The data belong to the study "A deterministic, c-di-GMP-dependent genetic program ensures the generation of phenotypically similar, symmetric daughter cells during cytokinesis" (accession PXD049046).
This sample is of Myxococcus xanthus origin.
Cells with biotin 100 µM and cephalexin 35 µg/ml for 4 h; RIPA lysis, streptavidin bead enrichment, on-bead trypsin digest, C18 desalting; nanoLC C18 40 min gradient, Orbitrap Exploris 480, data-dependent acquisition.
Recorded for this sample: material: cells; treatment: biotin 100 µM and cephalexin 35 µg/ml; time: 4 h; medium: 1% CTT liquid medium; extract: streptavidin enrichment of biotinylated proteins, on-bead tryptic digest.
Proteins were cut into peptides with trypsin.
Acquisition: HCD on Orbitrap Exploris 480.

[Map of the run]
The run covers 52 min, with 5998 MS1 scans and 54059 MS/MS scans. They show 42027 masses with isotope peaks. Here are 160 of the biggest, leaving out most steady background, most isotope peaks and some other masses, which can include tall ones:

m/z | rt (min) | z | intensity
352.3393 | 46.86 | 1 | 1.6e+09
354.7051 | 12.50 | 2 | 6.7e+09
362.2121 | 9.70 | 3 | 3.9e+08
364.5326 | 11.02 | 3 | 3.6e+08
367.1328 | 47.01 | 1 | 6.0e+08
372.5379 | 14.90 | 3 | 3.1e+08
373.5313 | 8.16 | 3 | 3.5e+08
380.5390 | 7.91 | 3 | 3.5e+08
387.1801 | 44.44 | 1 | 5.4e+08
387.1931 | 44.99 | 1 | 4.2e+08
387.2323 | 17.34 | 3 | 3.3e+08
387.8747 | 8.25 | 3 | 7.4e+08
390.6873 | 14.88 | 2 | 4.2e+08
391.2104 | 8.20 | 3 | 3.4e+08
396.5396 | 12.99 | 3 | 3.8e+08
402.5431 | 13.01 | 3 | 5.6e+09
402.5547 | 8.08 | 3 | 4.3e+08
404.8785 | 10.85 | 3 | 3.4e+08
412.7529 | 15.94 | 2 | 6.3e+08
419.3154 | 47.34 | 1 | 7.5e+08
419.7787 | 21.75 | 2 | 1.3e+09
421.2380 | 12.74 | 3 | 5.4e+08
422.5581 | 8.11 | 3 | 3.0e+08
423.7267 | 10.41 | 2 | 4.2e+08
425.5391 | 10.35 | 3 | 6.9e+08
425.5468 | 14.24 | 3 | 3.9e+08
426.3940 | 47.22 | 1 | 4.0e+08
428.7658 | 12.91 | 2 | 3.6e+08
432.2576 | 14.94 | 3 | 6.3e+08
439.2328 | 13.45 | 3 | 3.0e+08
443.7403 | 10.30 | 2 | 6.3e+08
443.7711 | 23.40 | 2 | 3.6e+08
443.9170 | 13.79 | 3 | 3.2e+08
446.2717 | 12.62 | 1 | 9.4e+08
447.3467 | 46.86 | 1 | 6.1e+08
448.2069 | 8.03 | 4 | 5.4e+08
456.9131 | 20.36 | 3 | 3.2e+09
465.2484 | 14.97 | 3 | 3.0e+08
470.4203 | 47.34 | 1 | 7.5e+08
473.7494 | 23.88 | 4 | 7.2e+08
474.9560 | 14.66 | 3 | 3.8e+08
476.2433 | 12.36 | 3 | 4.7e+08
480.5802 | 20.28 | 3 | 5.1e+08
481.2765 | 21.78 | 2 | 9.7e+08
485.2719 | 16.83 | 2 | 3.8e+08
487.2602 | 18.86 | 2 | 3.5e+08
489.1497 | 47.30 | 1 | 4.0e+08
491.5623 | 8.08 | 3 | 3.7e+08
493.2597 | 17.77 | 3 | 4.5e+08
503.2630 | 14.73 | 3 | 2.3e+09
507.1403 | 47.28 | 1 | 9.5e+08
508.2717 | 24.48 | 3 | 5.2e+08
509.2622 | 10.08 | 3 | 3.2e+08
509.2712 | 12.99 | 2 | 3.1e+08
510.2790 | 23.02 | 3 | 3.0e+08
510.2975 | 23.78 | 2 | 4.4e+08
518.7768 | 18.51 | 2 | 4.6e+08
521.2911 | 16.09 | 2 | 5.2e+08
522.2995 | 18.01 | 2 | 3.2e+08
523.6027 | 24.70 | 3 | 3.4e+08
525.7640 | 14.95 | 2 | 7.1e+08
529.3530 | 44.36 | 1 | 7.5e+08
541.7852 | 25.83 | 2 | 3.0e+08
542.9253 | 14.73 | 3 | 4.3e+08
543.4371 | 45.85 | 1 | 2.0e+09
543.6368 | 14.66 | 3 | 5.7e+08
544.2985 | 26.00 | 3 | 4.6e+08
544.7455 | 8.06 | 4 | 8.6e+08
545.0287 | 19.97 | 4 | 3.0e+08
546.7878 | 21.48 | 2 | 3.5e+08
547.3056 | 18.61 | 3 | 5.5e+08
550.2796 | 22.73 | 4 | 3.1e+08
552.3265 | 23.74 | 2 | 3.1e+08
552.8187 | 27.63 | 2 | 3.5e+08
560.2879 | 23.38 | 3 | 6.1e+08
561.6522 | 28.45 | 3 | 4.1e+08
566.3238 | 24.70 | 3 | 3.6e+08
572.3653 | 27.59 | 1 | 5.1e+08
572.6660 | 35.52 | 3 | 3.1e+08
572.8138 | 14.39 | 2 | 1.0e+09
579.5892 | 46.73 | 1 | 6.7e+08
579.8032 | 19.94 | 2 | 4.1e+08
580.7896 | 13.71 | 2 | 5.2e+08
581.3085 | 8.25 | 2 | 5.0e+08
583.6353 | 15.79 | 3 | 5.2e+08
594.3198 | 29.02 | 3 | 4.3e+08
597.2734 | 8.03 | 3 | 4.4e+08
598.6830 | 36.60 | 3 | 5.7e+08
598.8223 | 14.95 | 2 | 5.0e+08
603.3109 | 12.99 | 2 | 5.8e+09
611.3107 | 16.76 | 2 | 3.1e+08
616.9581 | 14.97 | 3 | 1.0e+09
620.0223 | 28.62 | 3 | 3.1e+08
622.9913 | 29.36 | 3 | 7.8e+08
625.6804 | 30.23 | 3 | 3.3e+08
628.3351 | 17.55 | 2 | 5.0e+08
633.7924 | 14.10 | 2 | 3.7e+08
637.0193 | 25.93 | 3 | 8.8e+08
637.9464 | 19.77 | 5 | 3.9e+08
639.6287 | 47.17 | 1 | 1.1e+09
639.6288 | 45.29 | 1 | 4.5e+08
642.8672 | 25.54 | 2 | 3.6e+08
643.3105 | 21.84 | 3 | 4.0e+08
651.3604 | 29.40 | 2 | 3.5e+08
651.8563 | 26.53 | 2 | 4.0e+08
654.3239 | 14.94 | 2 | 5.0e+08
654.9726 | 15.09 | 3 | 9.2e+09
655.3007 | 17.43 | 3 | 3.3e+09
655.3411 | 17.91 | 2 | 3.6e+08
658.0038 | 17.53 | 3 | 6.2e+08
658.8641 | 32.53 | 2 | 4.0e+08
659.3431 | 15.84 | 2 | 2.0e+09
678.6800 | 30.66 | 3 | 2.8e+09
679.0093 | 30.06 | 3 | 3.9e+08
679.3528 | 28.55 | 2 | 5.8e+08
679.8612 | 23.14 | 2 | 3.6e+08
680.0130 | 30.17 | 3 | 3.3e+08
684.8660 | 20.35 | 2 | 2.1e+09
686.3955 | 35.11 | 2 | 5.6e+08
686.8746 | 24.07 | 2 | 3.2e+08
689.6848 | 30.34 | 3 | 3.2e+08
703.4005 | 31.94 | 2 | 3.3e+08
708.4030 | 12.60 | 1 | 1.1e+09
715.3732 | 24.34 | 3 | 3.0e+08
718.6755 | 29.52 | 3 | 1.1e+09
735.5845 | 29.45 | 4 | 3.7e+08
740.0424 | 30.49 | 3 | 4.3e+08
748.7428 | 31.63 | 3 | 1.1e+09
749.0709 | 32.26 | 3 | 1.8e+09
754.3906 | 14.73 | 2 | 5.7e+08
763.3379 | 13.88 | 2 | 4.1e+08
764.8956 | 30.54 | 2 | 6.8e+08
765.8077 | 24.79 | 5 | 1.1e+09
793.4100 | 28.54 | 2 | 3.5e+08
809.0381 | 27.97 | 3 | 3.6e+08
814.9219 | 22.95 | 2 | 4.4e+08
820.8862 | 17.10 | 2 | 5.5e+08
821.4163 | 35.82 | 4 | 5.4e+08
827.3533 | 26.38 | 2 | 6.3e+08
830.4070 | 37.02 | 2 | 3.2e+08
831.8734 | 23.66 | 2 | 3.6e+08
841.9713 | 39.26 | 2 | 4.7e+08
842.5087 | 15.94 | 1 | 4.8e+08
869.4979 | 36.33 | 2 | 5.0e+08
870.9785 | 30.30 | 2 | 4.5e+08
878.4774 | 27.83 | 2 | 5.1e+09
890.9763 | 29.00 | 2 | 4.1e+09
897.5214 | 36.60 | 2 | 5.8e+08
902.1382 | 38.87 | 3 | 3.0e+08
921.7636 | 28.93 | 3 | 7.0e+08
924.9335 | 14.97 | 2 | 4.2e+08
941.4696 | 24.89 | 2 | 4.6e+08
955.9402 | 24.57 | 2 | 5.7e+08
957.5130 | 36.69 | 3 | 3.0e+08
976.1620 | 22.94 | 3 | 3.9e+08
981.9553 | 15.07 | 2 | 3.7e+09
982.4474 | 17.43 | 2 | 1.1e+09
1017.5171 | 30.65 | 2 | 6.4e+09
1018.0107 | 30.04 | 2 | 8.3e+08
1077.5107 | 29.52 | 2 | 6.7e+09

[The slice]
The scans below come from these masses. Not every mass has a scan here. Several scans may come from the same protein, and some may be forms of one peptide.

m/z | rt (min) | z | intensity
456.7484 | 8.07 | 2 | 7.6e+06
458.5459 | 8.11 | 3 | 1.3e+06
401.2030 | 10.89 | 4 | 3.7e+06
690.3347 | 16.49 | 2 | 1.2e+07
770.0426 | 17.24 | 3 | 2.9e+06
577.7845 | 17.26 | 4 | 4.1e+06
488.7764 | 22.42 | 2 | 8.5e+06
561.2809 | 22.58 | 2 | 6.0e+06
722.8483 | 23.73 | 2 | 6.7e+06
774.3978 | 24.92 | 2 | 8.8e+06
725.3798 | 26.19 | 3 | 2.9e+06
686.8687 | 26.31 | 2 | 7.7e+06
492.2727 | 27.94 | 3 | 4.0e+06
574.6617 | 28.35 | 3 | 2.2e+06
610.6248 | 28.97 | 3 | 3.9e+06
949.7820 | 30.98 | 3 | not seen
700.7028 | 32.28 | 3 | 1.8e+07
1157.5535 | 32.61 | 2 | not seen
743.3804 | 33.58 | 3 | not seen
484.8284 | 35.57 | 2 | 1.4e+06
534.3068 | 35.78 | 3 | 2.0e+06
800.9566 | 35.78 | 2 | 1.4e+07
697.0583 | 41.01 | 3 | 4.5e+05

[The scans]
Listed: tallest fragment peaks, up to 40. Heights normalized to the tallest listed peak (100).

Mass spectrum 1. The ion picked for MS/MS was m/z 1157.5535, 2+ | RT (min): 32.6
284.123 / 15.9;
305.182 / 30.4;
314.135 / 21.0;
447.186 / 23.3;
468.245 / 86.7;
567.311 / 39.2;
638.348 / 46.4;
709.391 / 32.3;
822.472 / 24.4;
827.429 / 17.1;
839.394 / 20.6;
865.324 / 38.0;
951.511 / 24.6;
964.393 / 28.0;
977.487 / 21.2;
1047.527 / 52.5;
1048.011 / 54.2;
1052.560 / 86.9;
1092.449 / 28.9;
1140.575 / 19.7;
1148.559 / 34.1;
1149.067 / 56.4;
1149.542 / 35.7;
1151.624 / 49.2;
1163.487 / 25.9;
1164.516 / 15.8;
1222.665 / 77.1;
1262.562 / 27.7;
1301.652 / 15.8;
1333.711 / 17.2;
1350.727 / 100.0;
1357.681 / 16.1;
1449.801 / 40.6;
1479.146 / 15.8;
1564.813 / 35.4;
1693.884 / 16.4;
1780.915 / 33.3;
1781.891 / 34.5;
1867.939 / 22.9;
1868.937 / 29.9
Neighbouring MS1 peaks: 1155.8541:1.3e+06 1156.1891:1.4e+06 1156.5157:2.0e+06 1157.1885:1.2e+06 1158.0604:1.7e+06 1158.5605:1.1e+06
Possible sequences: {"YGPESSEDVQAVTELAAVYSAK": "high, 99%"}
Source protein: Uncharacterized protein (MXAN_0716, Q1DED9)
Annotation: 284.123 = internal-GPE, 305.182 = y3, 314.135 = internal-PES, 447.186 = b4, 468.245 = y4, 567.311 = y5, 638.348 = y6, 709.391 = y7, 822.472 = y8, 865.324 = b8, 951.511 = y9, 964.393 = b9, 1047.527 = y20^2, 1052.560 = y10, 1092.449 = b10, 1148.559 = p-H2O^2, 1149.067 = p-NH3^2, 1151.624 = y11, 1163.487 = b11, 1222.665 = y12, 1262.562 = b12, 1333.711 = y13-NH3, 1350.727 = y13, 1449.801 = y14, 1564.813 = y15, 1693.884 = y16, 1780.915 = y17, 1867.939 = y18, 1868.937 = y18 13C

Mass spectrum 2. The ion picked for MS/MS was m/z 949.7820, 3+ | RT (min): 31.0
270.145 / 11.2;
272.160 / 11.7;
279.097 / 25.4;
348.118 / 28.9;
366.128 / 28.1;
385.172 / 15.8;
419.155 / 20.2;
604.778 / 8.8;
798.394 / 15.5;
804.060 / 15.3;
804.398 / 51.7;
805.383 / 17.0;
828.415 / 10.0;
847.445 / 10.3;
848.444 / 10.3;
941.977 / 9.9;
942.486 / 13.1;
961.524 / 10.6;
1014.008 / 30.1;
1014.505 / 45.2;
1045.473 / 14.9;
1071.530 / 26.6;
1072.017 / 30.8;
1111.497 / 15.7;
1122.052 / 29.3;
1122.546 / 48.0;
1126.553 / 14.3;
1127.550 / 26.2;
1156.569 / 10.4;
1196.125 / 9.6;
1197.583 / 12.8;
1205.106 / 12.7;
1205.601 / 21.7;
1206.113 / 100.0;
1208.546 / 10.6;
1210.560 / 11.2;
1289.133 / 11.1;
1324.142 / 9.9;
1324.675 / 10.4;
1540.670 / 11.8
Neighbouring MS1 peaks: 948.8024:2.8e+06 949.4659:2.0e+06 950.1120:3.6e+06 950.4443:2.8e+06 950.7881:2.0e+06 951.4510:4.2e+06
Possible sequences: no confident match

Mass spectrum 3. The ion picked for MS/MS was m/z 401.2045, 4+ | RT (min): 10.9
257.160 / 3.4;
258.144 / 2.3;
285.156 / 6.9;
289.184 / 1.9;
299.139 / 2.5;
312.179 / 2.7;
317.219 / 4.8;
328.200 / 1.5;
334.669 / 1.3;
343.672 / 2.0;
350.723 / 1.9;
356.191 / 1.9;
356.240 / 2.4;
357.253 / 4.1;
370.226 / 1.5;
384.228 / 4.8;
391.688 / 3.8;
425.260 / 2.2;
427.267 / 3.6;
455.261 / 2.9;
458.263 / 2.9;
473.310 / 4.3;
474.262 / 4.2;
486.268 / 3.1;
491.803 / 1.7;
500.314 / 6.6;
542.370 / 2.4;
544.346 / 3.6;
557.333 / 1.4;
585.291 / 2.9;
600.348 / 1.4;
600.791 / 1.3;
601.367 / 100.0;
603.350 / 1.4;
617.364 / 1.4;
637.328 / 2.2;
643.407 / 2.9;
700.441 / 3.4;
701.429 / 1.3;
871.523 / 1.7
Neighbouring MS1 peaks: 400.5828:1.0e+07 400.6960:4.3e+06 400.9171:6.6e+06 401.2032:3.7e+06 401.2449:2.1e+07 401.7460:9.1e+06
Possible sequences: {"TGKDPGEHYQSLAAK": "low, 60%", "none of these": "low, 40%"}
Source protein: Phosphoglucomutase (pgm, Q1D2S8), if the peptide is right
Annotation: 289.184 = y3, 617.364 = y6

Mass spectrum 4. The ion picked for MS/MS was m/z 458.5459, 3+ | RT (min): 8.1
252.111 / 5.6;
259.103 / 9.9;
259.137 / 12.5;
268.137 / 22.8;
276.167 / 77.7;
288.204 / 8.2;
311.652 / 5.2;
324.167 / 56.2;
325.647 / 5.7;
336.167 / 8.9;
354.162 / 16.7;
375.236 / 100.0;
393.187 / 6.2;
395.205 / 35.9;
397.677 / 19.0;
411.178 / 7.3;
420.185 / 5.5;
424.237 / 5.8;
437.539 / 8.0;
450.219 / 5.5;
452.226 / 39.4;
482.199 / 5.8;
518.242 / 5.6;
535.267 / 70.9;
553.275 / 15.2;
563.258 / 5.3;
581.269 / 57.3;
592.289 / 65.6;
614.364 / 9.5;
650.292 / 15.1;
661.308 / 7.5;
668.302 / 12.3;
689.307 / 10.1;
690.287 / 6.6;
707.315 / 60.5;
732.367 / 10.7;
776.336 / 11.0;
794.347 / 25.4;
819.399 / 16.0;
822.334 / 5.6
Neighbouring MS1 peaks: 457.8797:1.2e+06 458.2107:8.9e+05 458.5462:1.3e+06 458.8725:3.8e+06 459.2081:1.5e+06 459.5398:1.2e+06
Possible sequences: {"SHVAGESNGC[Carbamidomethyl]VTR": "high, 99%"}
Source protein: Uncharacterized protein (MXAN_7134, Q1CWH6)
Annotation: 259.103 = internal-SNG, 259.137 = y2-NH3, 268.137 = y4^2, 276.167 = y2, 324.167 = b3, 325.647 = b7-H2O^2, 375.236 = y3, 395.205 = b4, 411.178 = b9-H2O^2, 420.185 = b9^2, 452.226 = b5, 518.242 = y4-NH3, 535.267 = y4, 553.275 = a6, 563.258 = b6-H2O, 581.269 = b6, 592.289 = y5, 650.292 = b7-H2O, 668.302 = b7, 689.307 = y6-NH3, 776.336 = y7-NH3, 822.334 = b9-NH3

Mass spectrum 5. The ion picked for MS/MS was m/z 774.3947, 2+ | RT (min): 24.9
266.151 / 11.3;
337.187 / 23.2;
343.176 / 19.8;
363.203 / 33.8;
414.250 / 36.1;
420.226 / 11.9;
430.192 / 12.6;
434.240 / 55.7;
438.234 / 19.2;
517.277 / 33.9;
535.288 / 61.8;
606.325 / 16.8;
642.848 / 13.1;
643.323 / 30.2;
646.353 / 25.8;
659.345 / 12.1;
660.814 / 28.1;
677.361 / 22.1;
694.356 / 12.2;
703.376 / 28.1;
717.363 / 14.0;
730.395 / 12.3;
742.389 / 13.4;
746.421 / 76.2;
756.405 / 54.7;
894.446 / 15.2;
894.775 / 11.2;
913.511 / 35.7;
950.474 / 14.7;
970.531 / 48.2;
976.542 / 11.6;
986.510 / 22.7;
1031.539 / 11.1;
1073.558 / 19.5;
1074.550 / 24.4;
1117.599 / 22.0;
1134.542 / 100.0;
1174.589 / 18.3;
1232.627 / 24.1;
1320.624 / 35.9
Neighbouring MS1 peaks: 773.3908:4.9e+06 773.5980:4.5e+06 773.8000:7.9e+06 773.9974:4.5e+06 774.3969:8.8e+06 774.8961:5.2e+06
Possible sequences: {"SNIDFGPAVGTELAR with an M+1 precursor": "fairly high, 90%"}
Source protein: Tat (Twin-arginine translocation) pathway signal sequence domain protein (MXAN_1003, Q1DDK9)
Annotation: 430.192 = b4, 646.353 = y6, 913.511 = y9, 970.531 = y10, 1117.599 = y11, 1232.627 = y12

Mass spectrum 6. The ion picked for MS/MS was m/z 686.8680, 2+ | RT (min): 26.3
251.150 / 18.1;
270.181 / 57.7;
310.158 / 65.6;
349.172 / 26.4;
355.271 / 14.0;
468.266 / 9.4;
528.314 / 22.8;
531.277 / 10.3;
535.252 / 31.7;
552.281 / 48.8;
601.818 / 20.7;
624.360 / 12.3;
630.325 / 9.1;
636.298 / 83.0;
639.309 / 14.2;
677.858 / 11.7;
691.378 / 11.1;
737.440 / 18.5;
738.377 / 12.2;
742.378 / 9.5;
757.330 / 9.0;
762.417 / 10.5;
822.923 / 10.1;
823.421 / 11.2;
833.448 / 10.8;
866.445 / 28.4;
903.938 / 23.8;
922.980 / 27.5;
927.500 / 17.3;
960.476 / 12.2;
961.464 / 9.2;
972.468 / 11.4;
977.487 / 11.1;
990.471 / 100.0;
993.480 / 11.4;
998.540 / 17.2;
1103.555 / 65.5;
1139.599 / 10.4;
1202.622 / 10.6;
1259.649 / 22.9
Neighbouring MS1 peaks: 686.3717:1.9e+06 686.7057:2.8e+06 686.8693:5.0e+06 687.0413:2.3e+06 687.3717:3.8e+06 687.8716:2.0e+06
Possible sequences: {"LGVIK[Biotin]TWDSK": "fairly high, 90%"}
Source protein: Small ribosomal subunit protein uS3 (rpsC, Q1D769)
Annotation: 270.181 = b3, 349.172 = y3, 468.266 = internal-IK[Biotin], 535.252 = y4, 552.281 = y7^2, 601.818 = y8^2, 630.325 = y9^2, 636.298 = y5, 677.858 = p-H2O^2, 737.440 = b5, 757.330 = internal-K[Biotin]TWD, 972.468 = y6-H2O, 990.471 = y6, 1103.555 = y7, 1139.599 = b8, 1202.622 = y8, 1259.649 = y9

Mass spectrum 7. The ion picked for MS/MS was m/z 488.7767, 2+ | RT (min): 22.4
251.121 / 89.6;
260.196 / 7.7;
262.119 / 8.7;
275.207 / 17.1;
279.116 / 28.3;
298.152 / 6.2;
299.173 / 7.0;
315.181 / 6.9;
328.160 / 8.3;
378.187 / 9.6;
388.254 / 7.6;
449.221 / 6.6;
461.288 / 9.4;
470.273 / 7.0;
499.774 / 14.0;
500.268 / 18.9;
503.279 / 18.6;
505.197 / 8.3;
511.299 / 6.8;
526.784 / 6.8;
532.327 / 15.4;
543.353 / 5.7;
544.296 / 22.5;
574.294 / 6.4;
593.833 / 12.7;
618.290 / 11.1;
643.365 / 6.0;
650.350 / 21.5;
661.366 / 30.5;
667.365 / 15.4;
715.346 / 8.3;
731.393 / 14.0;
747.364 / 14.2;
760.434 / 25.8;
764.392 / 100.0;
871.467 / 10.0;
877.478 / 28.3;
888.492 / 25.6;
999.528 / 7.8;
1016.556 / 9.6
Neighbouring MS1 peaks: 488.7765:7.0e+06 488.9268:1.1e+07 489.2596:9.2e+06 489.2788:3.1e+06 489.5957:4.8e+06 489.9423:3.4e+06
Possible sequences: {"VLNFDQLK": "high, 99%"}
Source protein: Uncharacterized protein (MXAN_7134, Q1CWH6)
Annotation: 260.196 = y2, 388.254 = y3, 503.279 = y4, 650.350 = y5, 747.364 = y6-NH3, 764.392 = y6, 877.478 = y7
Likely also present: MFVAQQVEAWKK (3+, m/z 488.93): 275.207 = y2, 279.116 = b2, 378.187 = b3, 449.221 = b4, 461.288 = y3, 532.327 = y4, 661.366 = y5, 760.434 = y6, 888.492 = y7, 1016.556 = y8

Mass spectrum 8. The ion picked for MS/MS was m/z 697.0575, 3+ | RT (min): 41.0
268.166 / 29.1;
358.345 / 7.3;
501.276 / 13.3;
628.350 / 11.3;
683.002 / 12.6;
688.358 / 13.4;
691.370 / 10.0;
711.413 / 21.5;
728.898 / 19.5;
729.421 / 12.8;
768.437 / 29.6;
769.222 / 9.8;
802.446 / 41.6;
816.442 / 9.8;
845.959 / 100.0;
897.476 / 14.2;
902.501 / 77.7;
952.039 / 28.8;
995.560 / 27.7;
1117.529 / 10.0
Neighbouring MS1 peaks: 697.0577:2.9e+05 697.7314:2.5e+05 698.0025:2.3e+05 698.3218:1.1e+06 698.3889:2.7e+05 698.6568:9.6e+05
Possible sequences: {"VSVISFIFSRPLDK[Biotin]VR": "very low, 35%", "none of these": "medium, 65%"}
Source protein: Uncharacterized protein (MXAN_0716, Q1DED9), if the peptide is right
Annotation: 268.166 = b3-H2O, 628.350 = y3, 691.370 = p-NH3^3, 728.898 = y10^2, 802.446 = y11^2, 845.959 = y12^2, 902.501 = y13^2, 952.039 = y14^2, 995.560 = y15^2

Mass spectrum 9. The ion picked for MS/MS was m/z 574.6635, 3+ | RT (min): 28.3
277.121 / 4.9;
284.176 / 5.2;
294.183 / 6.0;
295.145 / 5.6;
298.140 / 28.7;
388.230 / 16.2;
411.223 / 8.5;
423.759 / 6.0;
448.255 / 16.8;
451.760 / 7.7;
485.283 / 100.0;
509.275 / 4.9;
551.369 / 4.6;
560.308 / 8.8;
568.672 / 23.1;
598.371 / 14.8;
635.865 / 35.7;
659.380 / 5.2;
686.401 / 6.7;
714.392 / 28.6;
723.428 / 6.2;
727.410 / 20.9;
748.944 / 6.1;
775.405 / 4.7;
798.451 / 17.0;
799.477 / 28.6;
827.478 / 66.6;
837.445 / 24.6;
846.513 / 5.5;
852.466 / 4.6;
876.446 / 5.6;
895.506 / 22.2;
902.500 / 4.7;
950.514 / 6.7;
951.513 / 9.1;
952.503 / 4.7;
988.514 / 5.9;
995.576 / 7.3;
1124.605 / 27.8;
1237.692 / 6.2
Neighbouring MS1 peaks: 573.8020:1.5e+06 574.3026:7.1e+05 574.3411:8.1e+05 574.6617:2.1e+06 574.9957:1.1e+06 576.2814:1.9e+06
Possible sequences: {"FEARPLIPAELPGVGR": "high, 99%"}
Source protein: Tat (Twin-arginine translocation) pathway signal sequence domain protein (MXAN_1003, Q1DDK9)
Annotation: 277.121 = b2, 298.140 = internal-PAE, 388.230 = y4, 411.223 = internal-IPAE, 448.255 = y9^2, 485.283 = y5, 598.371 = y6, 686.401 = a6, 714.392 = b6, 723.428 = y14^2, 727.410 = y7, 798.451 = y8, 827.478 = b7, 895.506 = y9, 995.576 = b9, 1124.605 = b10, 1237.692 = b11

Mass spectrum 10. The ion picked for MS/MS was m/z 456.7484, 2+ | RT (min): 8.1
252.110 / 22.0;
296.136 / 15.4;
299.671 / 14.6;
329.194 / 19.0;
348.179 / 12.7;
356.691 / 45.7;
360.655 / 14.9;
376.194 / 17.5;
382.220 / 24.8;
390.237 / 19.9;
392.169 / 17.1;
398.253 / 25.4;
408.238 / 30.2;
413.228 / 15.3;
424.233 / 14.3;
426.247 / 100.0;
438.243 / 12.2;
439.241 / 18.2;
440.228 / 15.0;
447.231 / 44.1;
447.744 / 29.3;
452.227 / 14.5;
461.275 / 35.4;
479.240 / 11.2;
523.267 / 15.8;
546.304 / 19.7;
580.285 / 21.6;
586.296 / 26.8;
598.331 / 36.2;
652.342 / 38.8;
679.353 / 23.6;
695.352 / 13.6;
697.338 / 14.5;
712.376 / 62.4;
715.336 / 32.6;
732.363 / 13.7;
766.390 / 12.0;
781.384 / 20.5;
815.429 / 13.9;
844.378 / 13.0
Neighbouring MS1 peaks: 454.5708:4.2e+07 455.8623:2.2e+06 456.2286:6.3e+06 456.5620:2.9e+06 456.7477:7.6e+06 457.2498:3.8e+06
Possible sequences: {"SLNHAGVSK": "high, 99%"}
Source protein: Small ribosomal subunit protein uS3 (rpsC, Q1D769)
Annotation: 299.671 = y6^2, 348.179 = y7-NH3^2, 356.691 = y7^2, 390.237 = y4, 413.228 = y8^2, 424.233 = a4, 447.744 = p-H2O^2, 452.227 = b4, 461.275 = y5, 523.267 = b5, 580.285 = b6, 598.331 = y6, 679.353 = b7, 695.352 = y7-NH3, 712.376 = y7, 766.390 = b8

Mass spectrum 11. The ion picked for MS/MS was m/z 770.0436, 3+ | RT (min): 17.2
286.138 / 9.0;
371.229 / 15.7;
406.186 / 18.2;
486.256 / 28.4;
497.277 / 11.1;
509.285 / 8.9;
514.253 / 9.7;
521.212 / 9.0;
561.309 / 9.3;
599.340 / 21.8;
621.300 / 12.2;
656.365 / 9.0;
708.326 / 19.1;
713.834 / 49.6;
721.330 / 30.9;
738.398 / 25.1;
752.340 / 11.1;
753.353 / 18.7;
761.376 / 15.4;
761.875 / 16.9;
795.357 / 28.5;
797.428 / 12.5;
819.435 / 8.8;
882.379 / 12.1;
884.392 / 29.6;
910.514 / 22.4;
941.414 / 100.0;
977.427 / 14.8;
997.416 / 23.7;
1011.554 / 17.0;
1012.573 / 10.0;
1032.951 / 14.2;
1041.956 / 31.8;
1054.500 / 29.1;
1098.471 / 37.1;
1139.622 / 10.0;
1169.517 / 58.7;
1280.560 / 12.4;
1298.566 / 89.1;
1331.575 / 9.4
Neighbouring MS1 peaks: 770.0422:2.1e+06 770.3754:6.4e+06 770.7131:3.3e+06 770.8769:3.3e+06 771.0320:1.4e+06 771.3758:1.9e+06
Possible sequences: {"VNAIRDQLTQATDEDEAGHPK": "fairly high, 90%"}
Source protein: Uncharacterized protein (MXAN_7134, Q1CWH6)
Annotation: 497.277 = b9-H2O^2, 509.285 = y5, 561.309 = b10-H2O^2, 621.300 = y6-NH3, 656.365 = b12^2, 753.353 = y7, 797.428 = b7, 910.514 = b8, 997.416 = y9, 1011.554 = b9, 1098.471 = y10, 1139.622 = b10, 1169.517 = y11, 1280.560 = y12-NH3

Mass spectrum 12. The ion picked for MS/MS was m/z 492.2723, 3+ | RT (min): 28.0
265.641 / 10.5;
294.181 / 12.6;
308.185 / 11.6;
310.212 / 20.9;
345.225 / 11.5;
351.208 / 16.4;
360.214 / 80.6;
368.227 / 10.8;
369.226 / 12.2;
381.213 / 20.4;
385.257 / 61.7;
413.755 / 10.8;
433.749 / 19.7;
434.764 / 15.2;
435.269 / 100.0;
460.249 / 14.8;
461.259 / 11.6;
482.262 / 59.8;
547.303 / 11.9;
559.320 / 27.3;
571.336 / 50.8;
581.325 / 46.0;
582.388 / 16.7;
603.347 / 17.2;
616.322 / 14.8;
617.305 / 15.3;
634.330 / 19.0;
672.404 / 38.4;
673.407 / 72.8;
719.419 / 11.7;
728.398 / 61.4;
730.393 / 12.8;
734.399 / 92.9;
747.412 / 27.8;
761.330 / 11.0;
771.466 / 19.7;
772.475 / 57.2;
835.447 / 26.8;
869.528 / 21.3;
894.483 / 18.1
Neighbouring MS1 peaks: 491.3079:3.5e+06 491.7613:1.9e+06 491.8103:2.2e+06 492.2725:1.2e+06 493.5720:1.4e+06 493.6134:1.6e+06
Possible sequences: {"KRFDSIFVTSFK": "high, 99%"}
Source protein: Uncharacterized protein (MXAN_7134, Q1CWH6)
Annotation: 265.641 = b4-NH3^2, 294.181 = y2, 381.213 = y3, 482.262 = y4, 547.303 = b4, 581.325 = y5, 616.322 = b5-H2O, 617.305 = b5-NH3, 634.330 = b5, 719.419 = a6, 728.398 = y6, 730.393 = b6-NH3, 747.412 = b6, 894.483 = b7
Likely also present: LPVLVDLGR (2+, m/z 491.31): 310.212 = b3, 345.225 = y3, 460.249 = y4, 559.320 = y5, 672.404 = y6, 771.466 = y7

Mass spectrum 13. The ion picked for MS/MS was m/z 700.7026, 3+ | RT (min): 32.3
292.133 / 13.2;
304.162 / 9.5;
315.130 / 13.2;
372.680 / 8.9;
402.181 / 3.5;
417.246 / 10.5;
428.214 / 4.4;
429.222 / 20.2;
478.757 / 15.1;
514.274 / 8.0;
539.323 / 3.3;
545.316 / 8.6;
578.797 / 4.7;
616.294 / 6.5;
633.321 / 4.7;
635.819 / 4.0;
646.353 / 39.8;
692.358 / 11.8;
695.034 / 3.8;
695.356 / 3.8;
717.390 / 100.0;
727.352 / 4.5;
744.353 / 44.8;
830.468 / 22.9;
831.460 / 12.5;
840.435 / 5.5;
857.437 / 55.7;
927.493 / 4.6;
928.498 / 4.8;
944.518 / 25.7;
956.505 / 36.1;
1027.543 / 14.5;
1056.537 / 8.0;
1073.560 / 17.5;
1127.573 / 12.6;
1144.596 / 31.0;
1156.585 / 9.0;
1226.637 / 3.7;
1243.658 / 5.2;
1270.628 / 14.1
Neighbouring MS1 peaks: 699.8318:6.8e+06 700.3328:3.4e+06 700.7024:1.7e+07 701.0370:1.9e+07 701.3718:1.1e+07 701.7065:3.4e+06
Possible sequences: {"KAETDAQLVAENIATQLER": "high, 99%"}
Source protein: Small ribosomal subunit protein uS3 (rpsC, Q1D769)
Annotation: 304.162 = y2, 315.130 = internal-DAQ, 372.680 = b7^2, 417.246 = y3, 428.214 = internal-DAQL, 429.222 = b8^2, 478.757 = b9^2, 514.274 = b10^2, 578.797 = b11^2, 616.294 = b6, 635.819 = b12^2, 646.353 = y5, 692.358 = b13^2, 695.034 = p-NH3^3, 717.390 = y6, 744.353 = b7, 830.468 = y7, 857.437 = b8, 927.493 = y8-NH3, 928.498 = y8-NH3 13C, 944.518 = y8, 956.505 = b9, 1027.543 = b10, 1056.537 = y9-NH3, 1073.560 = y9, 1127.573 = y10-NH3, 1144.596 = y10, 1156.585 = b11, 1226.637 = y11-NH3, 1243.658 = y11, 1270.628 = b12

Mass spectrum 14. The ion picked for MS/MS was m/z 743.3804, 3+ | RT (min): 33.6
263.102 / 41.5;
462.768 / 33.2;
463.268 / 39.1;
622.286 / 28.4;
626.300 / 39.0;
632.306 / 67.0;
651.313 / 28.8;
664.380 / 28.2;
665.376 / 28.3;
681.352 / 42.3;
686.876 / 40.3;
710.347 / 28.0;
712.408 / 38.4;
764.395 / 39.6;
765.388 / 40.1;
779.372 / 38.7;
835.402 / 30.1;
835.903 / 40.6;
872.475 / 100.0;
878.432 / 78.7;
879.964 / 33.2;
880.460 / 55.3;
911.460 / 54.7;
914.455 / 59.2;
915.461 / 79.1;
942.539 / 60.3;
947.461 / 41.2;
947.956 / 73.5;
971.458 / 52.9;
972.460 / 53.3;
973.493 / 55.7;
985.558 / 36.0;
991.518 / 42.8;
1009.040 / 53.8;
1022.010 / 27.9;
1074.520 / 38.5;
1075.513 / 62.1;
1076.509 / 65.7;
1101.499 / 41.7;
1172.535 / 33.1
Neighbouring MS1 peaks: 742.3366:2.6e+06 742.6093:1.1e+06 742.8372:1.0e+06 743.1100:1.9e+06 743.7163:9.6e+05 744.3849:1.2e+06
Possible sequences: {"WPWSNNAHHIIPVDDVLSK": "low, 60%", "none of these": "low, 40%"}
Source protein: Uncharacterized protein (MXAN_7134, Q1CWH6), if the peptide is right
Annotation: 622.286 = b10^2, 681.352 = y18^3, 686.876 = y12^2, 872.475 = y8, 879.964 = y16^2, 880.460 = y16^2 13C, 985.558 = y9

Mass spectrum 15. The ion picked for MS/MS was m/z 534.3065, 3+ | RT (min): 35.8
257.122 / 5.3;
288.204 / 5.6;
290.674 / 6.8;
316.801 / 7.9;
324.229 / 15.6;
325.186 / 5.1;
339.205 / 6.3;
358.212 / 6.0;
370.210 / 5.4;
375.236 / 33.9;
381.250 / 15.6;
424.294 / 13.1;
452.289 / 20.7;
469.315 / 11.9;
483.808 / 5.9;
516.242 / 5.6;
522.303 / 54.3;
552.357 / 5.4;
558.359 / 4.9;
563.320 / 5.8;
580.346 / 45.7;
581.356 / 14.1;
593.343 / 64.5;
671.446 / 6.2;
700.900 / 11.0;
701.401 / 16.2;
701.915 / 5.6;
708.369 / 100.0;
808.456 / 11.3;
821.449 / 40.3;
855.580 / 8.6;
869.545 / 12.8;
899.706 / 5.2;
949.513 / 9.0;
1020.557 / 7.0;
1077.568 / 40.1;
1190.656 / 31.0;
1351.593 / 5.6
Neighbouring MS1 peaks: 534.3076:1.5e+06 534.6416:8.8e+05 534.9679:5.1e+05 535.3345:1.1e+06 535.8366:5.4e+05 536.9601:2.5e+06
Possible sequences: {"TVPLLGAQLDAFSLR": "high, 99%"}
Source protein: Uncharacterized protein (MXAN_7134, Q1CWH6)
Annotation: 288.204 = y2, 324.229 = internal-PLL, 358.212 = y3-NH3, 370.210 = internal-LGAQ, 375.236 = y3, 381.250 = internal-PLLG, 452.289 = internal-PLLGA, 522.303 = y4, 580.346 = internal-PLLGAQ, 593.343 = y5, 700.900 = y13^2, 701.401 = y13^2 13C, 708.369 = y6, 821.449 = y7, 949.513 = y8, 1020.557 = y9, 1077.568 = y10, 1190.656 = y11

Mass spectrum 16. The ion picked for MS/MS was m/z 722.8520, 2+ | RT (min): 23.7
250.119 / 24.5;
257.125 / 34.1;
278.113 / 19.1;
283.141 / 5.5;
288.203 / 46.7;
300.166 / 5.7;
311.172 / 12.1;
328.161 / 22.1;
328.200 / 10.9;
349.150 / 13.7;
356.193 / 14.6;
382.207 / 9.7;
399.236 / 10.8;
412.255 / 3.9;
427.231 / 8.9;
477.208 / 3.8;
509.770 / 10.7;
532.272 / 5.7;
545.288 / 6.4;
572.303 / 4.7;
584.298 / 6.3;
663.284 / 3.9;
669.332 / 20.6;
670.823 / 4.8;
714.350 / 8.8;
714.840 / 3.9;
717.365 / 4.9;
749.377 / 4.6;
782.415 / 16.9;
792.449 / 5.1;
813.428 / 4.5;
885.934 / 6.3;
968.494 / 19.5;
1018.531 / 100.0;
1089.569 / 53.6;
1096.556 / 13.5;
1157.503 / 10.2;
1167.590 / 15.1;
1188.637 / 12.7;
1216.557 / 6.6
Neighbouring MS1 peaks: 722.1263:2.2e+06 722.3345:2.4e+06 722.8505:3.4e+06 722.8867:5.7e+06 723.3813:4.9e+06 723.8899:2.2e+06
Possible sequences: {"NYAQWLHEDIR": "high, 99%"}
Source protein: Small ribosomal subunit protein uS3 (rpsC, Q1D769)
Annotation: 250.119 = a2, 278.113 = b2, 288.203 = y2, 349.150 = b3, 477.208 = b4, 532.272 = y4, 584.298 = y9^2, 663.284 = b5, 669.332 = y5, 782.415 = y6, 968.494 = y7, 1096.556 = y8, 1157.503 = b9, 1167.590 = y9
Likely also present: GGAAVAPENTLAAFR (2+, m/z 722.88): 257.125 = b4, 356.193 = b5, 427.231 = b6, 1018.531 = y9, 1089.569 = y10, 1188.637 = y11

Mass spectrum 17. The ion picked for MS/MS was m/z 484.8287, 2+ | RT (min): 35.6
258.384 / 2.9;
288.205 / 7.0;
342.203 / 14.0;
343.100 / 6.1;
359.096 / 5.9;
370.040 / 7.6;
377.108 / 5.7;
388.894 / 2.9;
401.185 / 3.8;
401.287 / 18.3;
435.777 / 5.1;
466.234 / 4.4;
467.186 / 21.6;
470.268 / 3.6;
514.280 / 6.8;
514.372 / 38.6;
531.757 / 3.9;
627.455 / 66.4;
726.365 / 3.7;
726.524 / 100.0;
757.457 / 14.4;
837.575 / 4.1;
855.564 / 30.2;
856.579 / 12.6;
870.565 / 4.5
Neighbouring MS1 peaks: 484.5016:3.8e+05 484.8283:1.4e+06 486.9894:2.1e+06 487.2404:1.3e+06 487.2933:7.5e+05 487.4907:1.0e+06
Possible sequences: {"LEVLLLLR": "high, 99%"}
Source protein: Uncharacterized protein (MXAN_0716, Q1DED9)
Annotation: 288.205 = y2, 342.203 = b3, 401.287 = y3, 514.372 = y4, 627.455 = y5, 726.524 = y6, 855.564 = y7

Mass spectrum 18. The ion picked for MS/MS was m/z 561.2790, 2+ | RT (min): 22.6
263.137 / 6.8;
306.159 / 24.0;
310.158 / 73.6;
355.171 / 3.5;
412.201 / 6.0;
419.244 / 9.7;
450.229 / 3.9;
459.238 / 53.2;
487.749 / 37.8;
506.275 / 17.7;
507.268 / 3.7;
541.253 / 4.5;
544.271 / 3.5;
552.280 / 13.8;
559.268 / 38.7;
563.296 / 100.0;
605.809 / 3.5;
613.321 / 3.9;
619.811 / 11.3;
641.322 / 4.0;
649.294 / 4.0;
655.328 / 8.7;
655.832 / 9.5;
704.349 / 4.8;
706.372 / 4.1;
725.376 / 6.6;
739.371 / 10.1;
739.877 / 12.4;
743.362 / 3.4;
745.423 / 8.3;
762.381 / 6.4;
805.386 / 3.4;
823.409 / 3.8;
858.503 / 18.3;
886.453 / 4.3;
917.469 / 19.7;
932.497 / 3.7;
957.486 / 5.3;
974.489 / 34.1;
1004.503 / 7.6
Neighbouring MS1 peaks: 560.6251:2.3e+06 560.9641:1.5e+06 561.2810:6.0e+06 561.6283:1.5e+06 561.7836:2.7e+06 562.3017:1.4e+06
Possible sequences: {"[Acetyl]-MAGRGTSFPR": "very low, 30%", "none of these": "medium, 70%"}
Source protein: Outer membrane protein beta-barrel domain-containing protein (MXAN_6583, Q1CY19), if the peptide is right
Annotation: 419.244 = y3, 506.275 = y4, 552.280 = p-H2O^2

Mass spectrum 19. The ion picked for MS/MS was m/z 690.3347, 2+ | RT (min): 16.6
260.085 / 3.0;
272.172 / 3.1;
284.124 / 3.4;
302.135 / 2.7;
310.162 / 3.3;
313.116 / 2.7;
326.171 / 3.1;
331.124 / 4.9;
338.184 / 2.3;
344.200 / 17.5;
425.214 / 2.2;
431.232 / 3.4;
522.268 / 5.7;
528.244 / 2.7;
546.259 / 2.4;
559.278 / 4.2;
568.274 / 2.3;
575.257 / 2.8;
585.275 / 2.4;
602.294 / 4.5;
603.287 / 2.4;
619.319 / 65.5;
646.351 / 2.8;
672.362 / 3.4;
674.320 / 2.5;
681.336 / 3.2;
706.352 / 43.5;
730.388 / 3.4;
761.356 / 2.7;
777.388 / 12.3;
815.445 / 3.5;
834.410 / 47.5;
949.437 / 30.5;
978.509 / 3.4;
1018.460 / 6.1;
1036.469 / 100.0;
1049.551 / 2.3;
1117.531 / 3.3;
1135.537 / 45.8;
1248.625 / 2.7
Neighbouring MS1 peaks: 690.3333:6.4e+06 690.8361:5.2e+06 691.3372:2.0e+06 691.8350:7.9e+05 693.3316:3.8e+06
Possible sequences: {"MLVSDGASPPSYR": "high, 99%"}
Source protein: Uncharacterized protein (MXAN_0716, Q1DED9)
Annotation: 260.085 = internal-SDG, 284.124 = internal-VSD-H2O, 302.135 = internal-VSD, 331.124 = internal-SDGA, 338.184 = y2, 344.200 = b3, 425.214 = y3, 431.232 = b4, 522.268 = y4, 528.244 = b5-H2O, 546.259 = b5, 568.274 = y11^2, 585.275 = b6-H2O, 602.294 = y5-NH3, 619.319 = y5, 674.320 = b7, 681.336 = p-H2O^2, 706.352 = y6, 761.356 = b8, 777.388 = y7, 834.410 = y8, 949.437 = y9, 1018.460 = y10-H2O, 1036.469 = y10, 1117.531 = y11-H2O, 1135.537 = y11, 1248.625 = y12

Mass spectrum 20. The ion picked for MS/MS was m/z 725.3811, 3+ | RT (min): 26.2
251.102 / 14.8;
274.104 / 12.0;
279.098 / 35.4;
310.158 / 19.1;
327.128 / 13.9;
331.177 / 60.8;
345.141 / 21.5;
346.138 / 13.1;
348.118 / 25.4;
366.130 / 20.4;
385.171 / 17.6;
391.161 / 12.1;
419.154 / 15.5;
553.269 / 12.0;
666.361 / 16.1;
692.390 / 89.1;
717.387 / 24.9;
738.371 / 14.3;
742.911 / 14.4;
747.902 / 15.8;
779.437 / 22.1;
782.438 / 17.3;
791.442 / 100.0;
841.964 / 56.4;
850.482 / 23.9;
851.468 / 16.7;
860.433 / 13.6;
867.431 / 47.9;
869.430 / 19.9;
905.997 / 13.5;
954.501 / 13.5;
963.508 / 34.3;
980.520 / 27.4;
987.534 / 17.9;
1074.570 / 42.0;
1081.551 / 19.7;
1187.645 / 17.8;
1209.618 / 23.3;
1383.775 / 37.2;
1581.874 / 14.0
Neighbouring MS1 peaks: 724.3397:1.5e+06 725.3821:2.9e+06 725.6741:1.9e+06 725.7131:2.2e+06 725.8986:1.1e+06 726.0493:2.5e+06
Possible sequences: {"FTDGATPTPVISHAILTYNR": "high, 99%"}
Source protein: Phosphoglucomutase (pgm, Q1D2S8)
Annotation: 274.104 = internal-TDG, 345.141 = internal-TDGA, 346.138 = b3-H2O, 553.269 = y4, 666.361 = y5, 692.390 = y12^2, 742.911 = y13^2, 779.437 = y6, 782.438 = y14-H2O^2, 791.442 = y14^2, 841.964 = y15^2, 850.482 = y7, 905.997 = y17^2, 954.501 = y18-H2O^2, 963.508 = y18^2, 987.534 = y8, 1074.570 = y9, 1187.645 = y10, 1383.775 = y12, 1581.874 = y14

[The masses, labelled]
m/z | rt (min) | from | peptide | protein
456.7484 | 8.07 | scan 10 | SLNHAGVSK | rpsC
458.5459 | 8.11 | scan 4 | SHVAGESNGC[Carbamidomethyl]VTR | Uncharacterized protein (Q1CWH6)
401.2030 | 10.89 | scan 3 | TGKDPGEHYQSLAAK (uncertain) | pgm, if the peptide is right
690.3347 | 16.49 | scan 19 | MLVSDGASPPSYR | Uncharacterized protein (Q1DED9)
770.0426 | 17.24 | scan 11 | VNAIRDQLTQATDEDEAGHPK | Uncharacterized protein (Q1CWH6)
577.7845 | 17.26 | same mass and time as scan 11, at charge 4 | VNAIRDQLTQATDEDEAGHPK | Uncharacterized protein (Q1CWH6)
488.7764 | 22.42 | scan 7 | VLNFDQLK | Uncharacterized protein (Q1CWH6)
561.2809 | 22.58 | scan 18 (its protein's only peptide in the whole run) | [Acetyl]-MAGRGTSFPR (only a guess) | Outer membrane protein beta-barrel domain-containing protein (Q1CY19), if the peptide is right (rests on one peptide)
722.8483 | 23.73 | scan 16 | NYAQWLHEDIR | rpsC
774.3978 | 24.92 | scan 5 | SNIDFGPAVGTELAR with an M+1 precursor | Tat (Twin-arginine translocation) pathway signal sequence domain protein (Q1DDK9)
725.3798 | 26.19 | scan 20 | FTDGATPTPVISHAILTYNR | pgm
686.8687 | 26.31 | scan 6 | LGVIK[Biotin]TWDSK | rpsC
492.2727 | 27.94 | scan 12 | KRFDSIFVTSFK | Uncharacterized protein (Q1CWH6)
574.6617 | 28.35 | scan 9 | FEARPLIPAELPGVGR | Tat (Twin-arginine translocation) pathway signal sequence domain protein (Q1DDK9)
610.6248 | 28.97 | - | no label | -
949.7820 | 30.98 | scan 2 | no label | -
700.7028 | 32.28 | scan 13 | KAETDAQLVAENIATQLER | rpsC
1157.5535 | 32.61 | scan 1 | YGPESSEDVQAVTELAAVYSAK | Uncharacterized protein (Q1DED9)
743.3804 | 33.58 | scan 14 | WPWSNNAHHIIPVDDVLSK (uncertain) | Uncharacterized protein (Q1CWH6), if the peptide is right
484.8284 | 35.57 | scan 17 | LEVLLLLR | Uncharacterized protein (Q1DED9)
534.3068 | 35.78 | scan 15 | TVPLLGAQLDAFSLR | Uncharacterized protein (Q1CWH6)
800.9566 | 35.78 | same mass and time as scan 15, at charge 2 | TVPLLGAQLDAFSLR | Uncharacterized protein (Q1CWH6)
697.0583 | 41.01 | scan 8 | VSVISFIFSRPLDK[Biotin]VR (only a guess) | Uncharacterized protein (Q1DED9), if the peptide is right

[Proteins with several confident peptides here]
- Scans 1, 17 and 19: 3 peptides of Uncharacterized protein (MXAN_0716, Q1DED9). These scans cover residues 24-31 and 66-100 of its 133 residues. Scan 8 may belong here too.
- Scans 4, 7, 11, 12 and 15: 5 peptides of Uncharacterized protein (MXAN_7134, Q1CWH6). These scans cover residues 15-27, 76-87, 137-144, 192-212 and 217-231 of its 258 residues. Scan 14 may belong here too.
- Scans 5 and 9: 2 peptides of Tat (Twin-arginine translocation) pathway signal sequence domain protein (MXAN_1003, Q1DDK9). These scans cover residues 100-130 of its 476 residues.
- Scans 6, 10, 13 and 16: 4 peptides of Small ribosomal subunit protein uS3 (rpsC, Q1D769). These scans cover residues 12-21, 27-37, 45-53 and 107-125 of its 220 residues.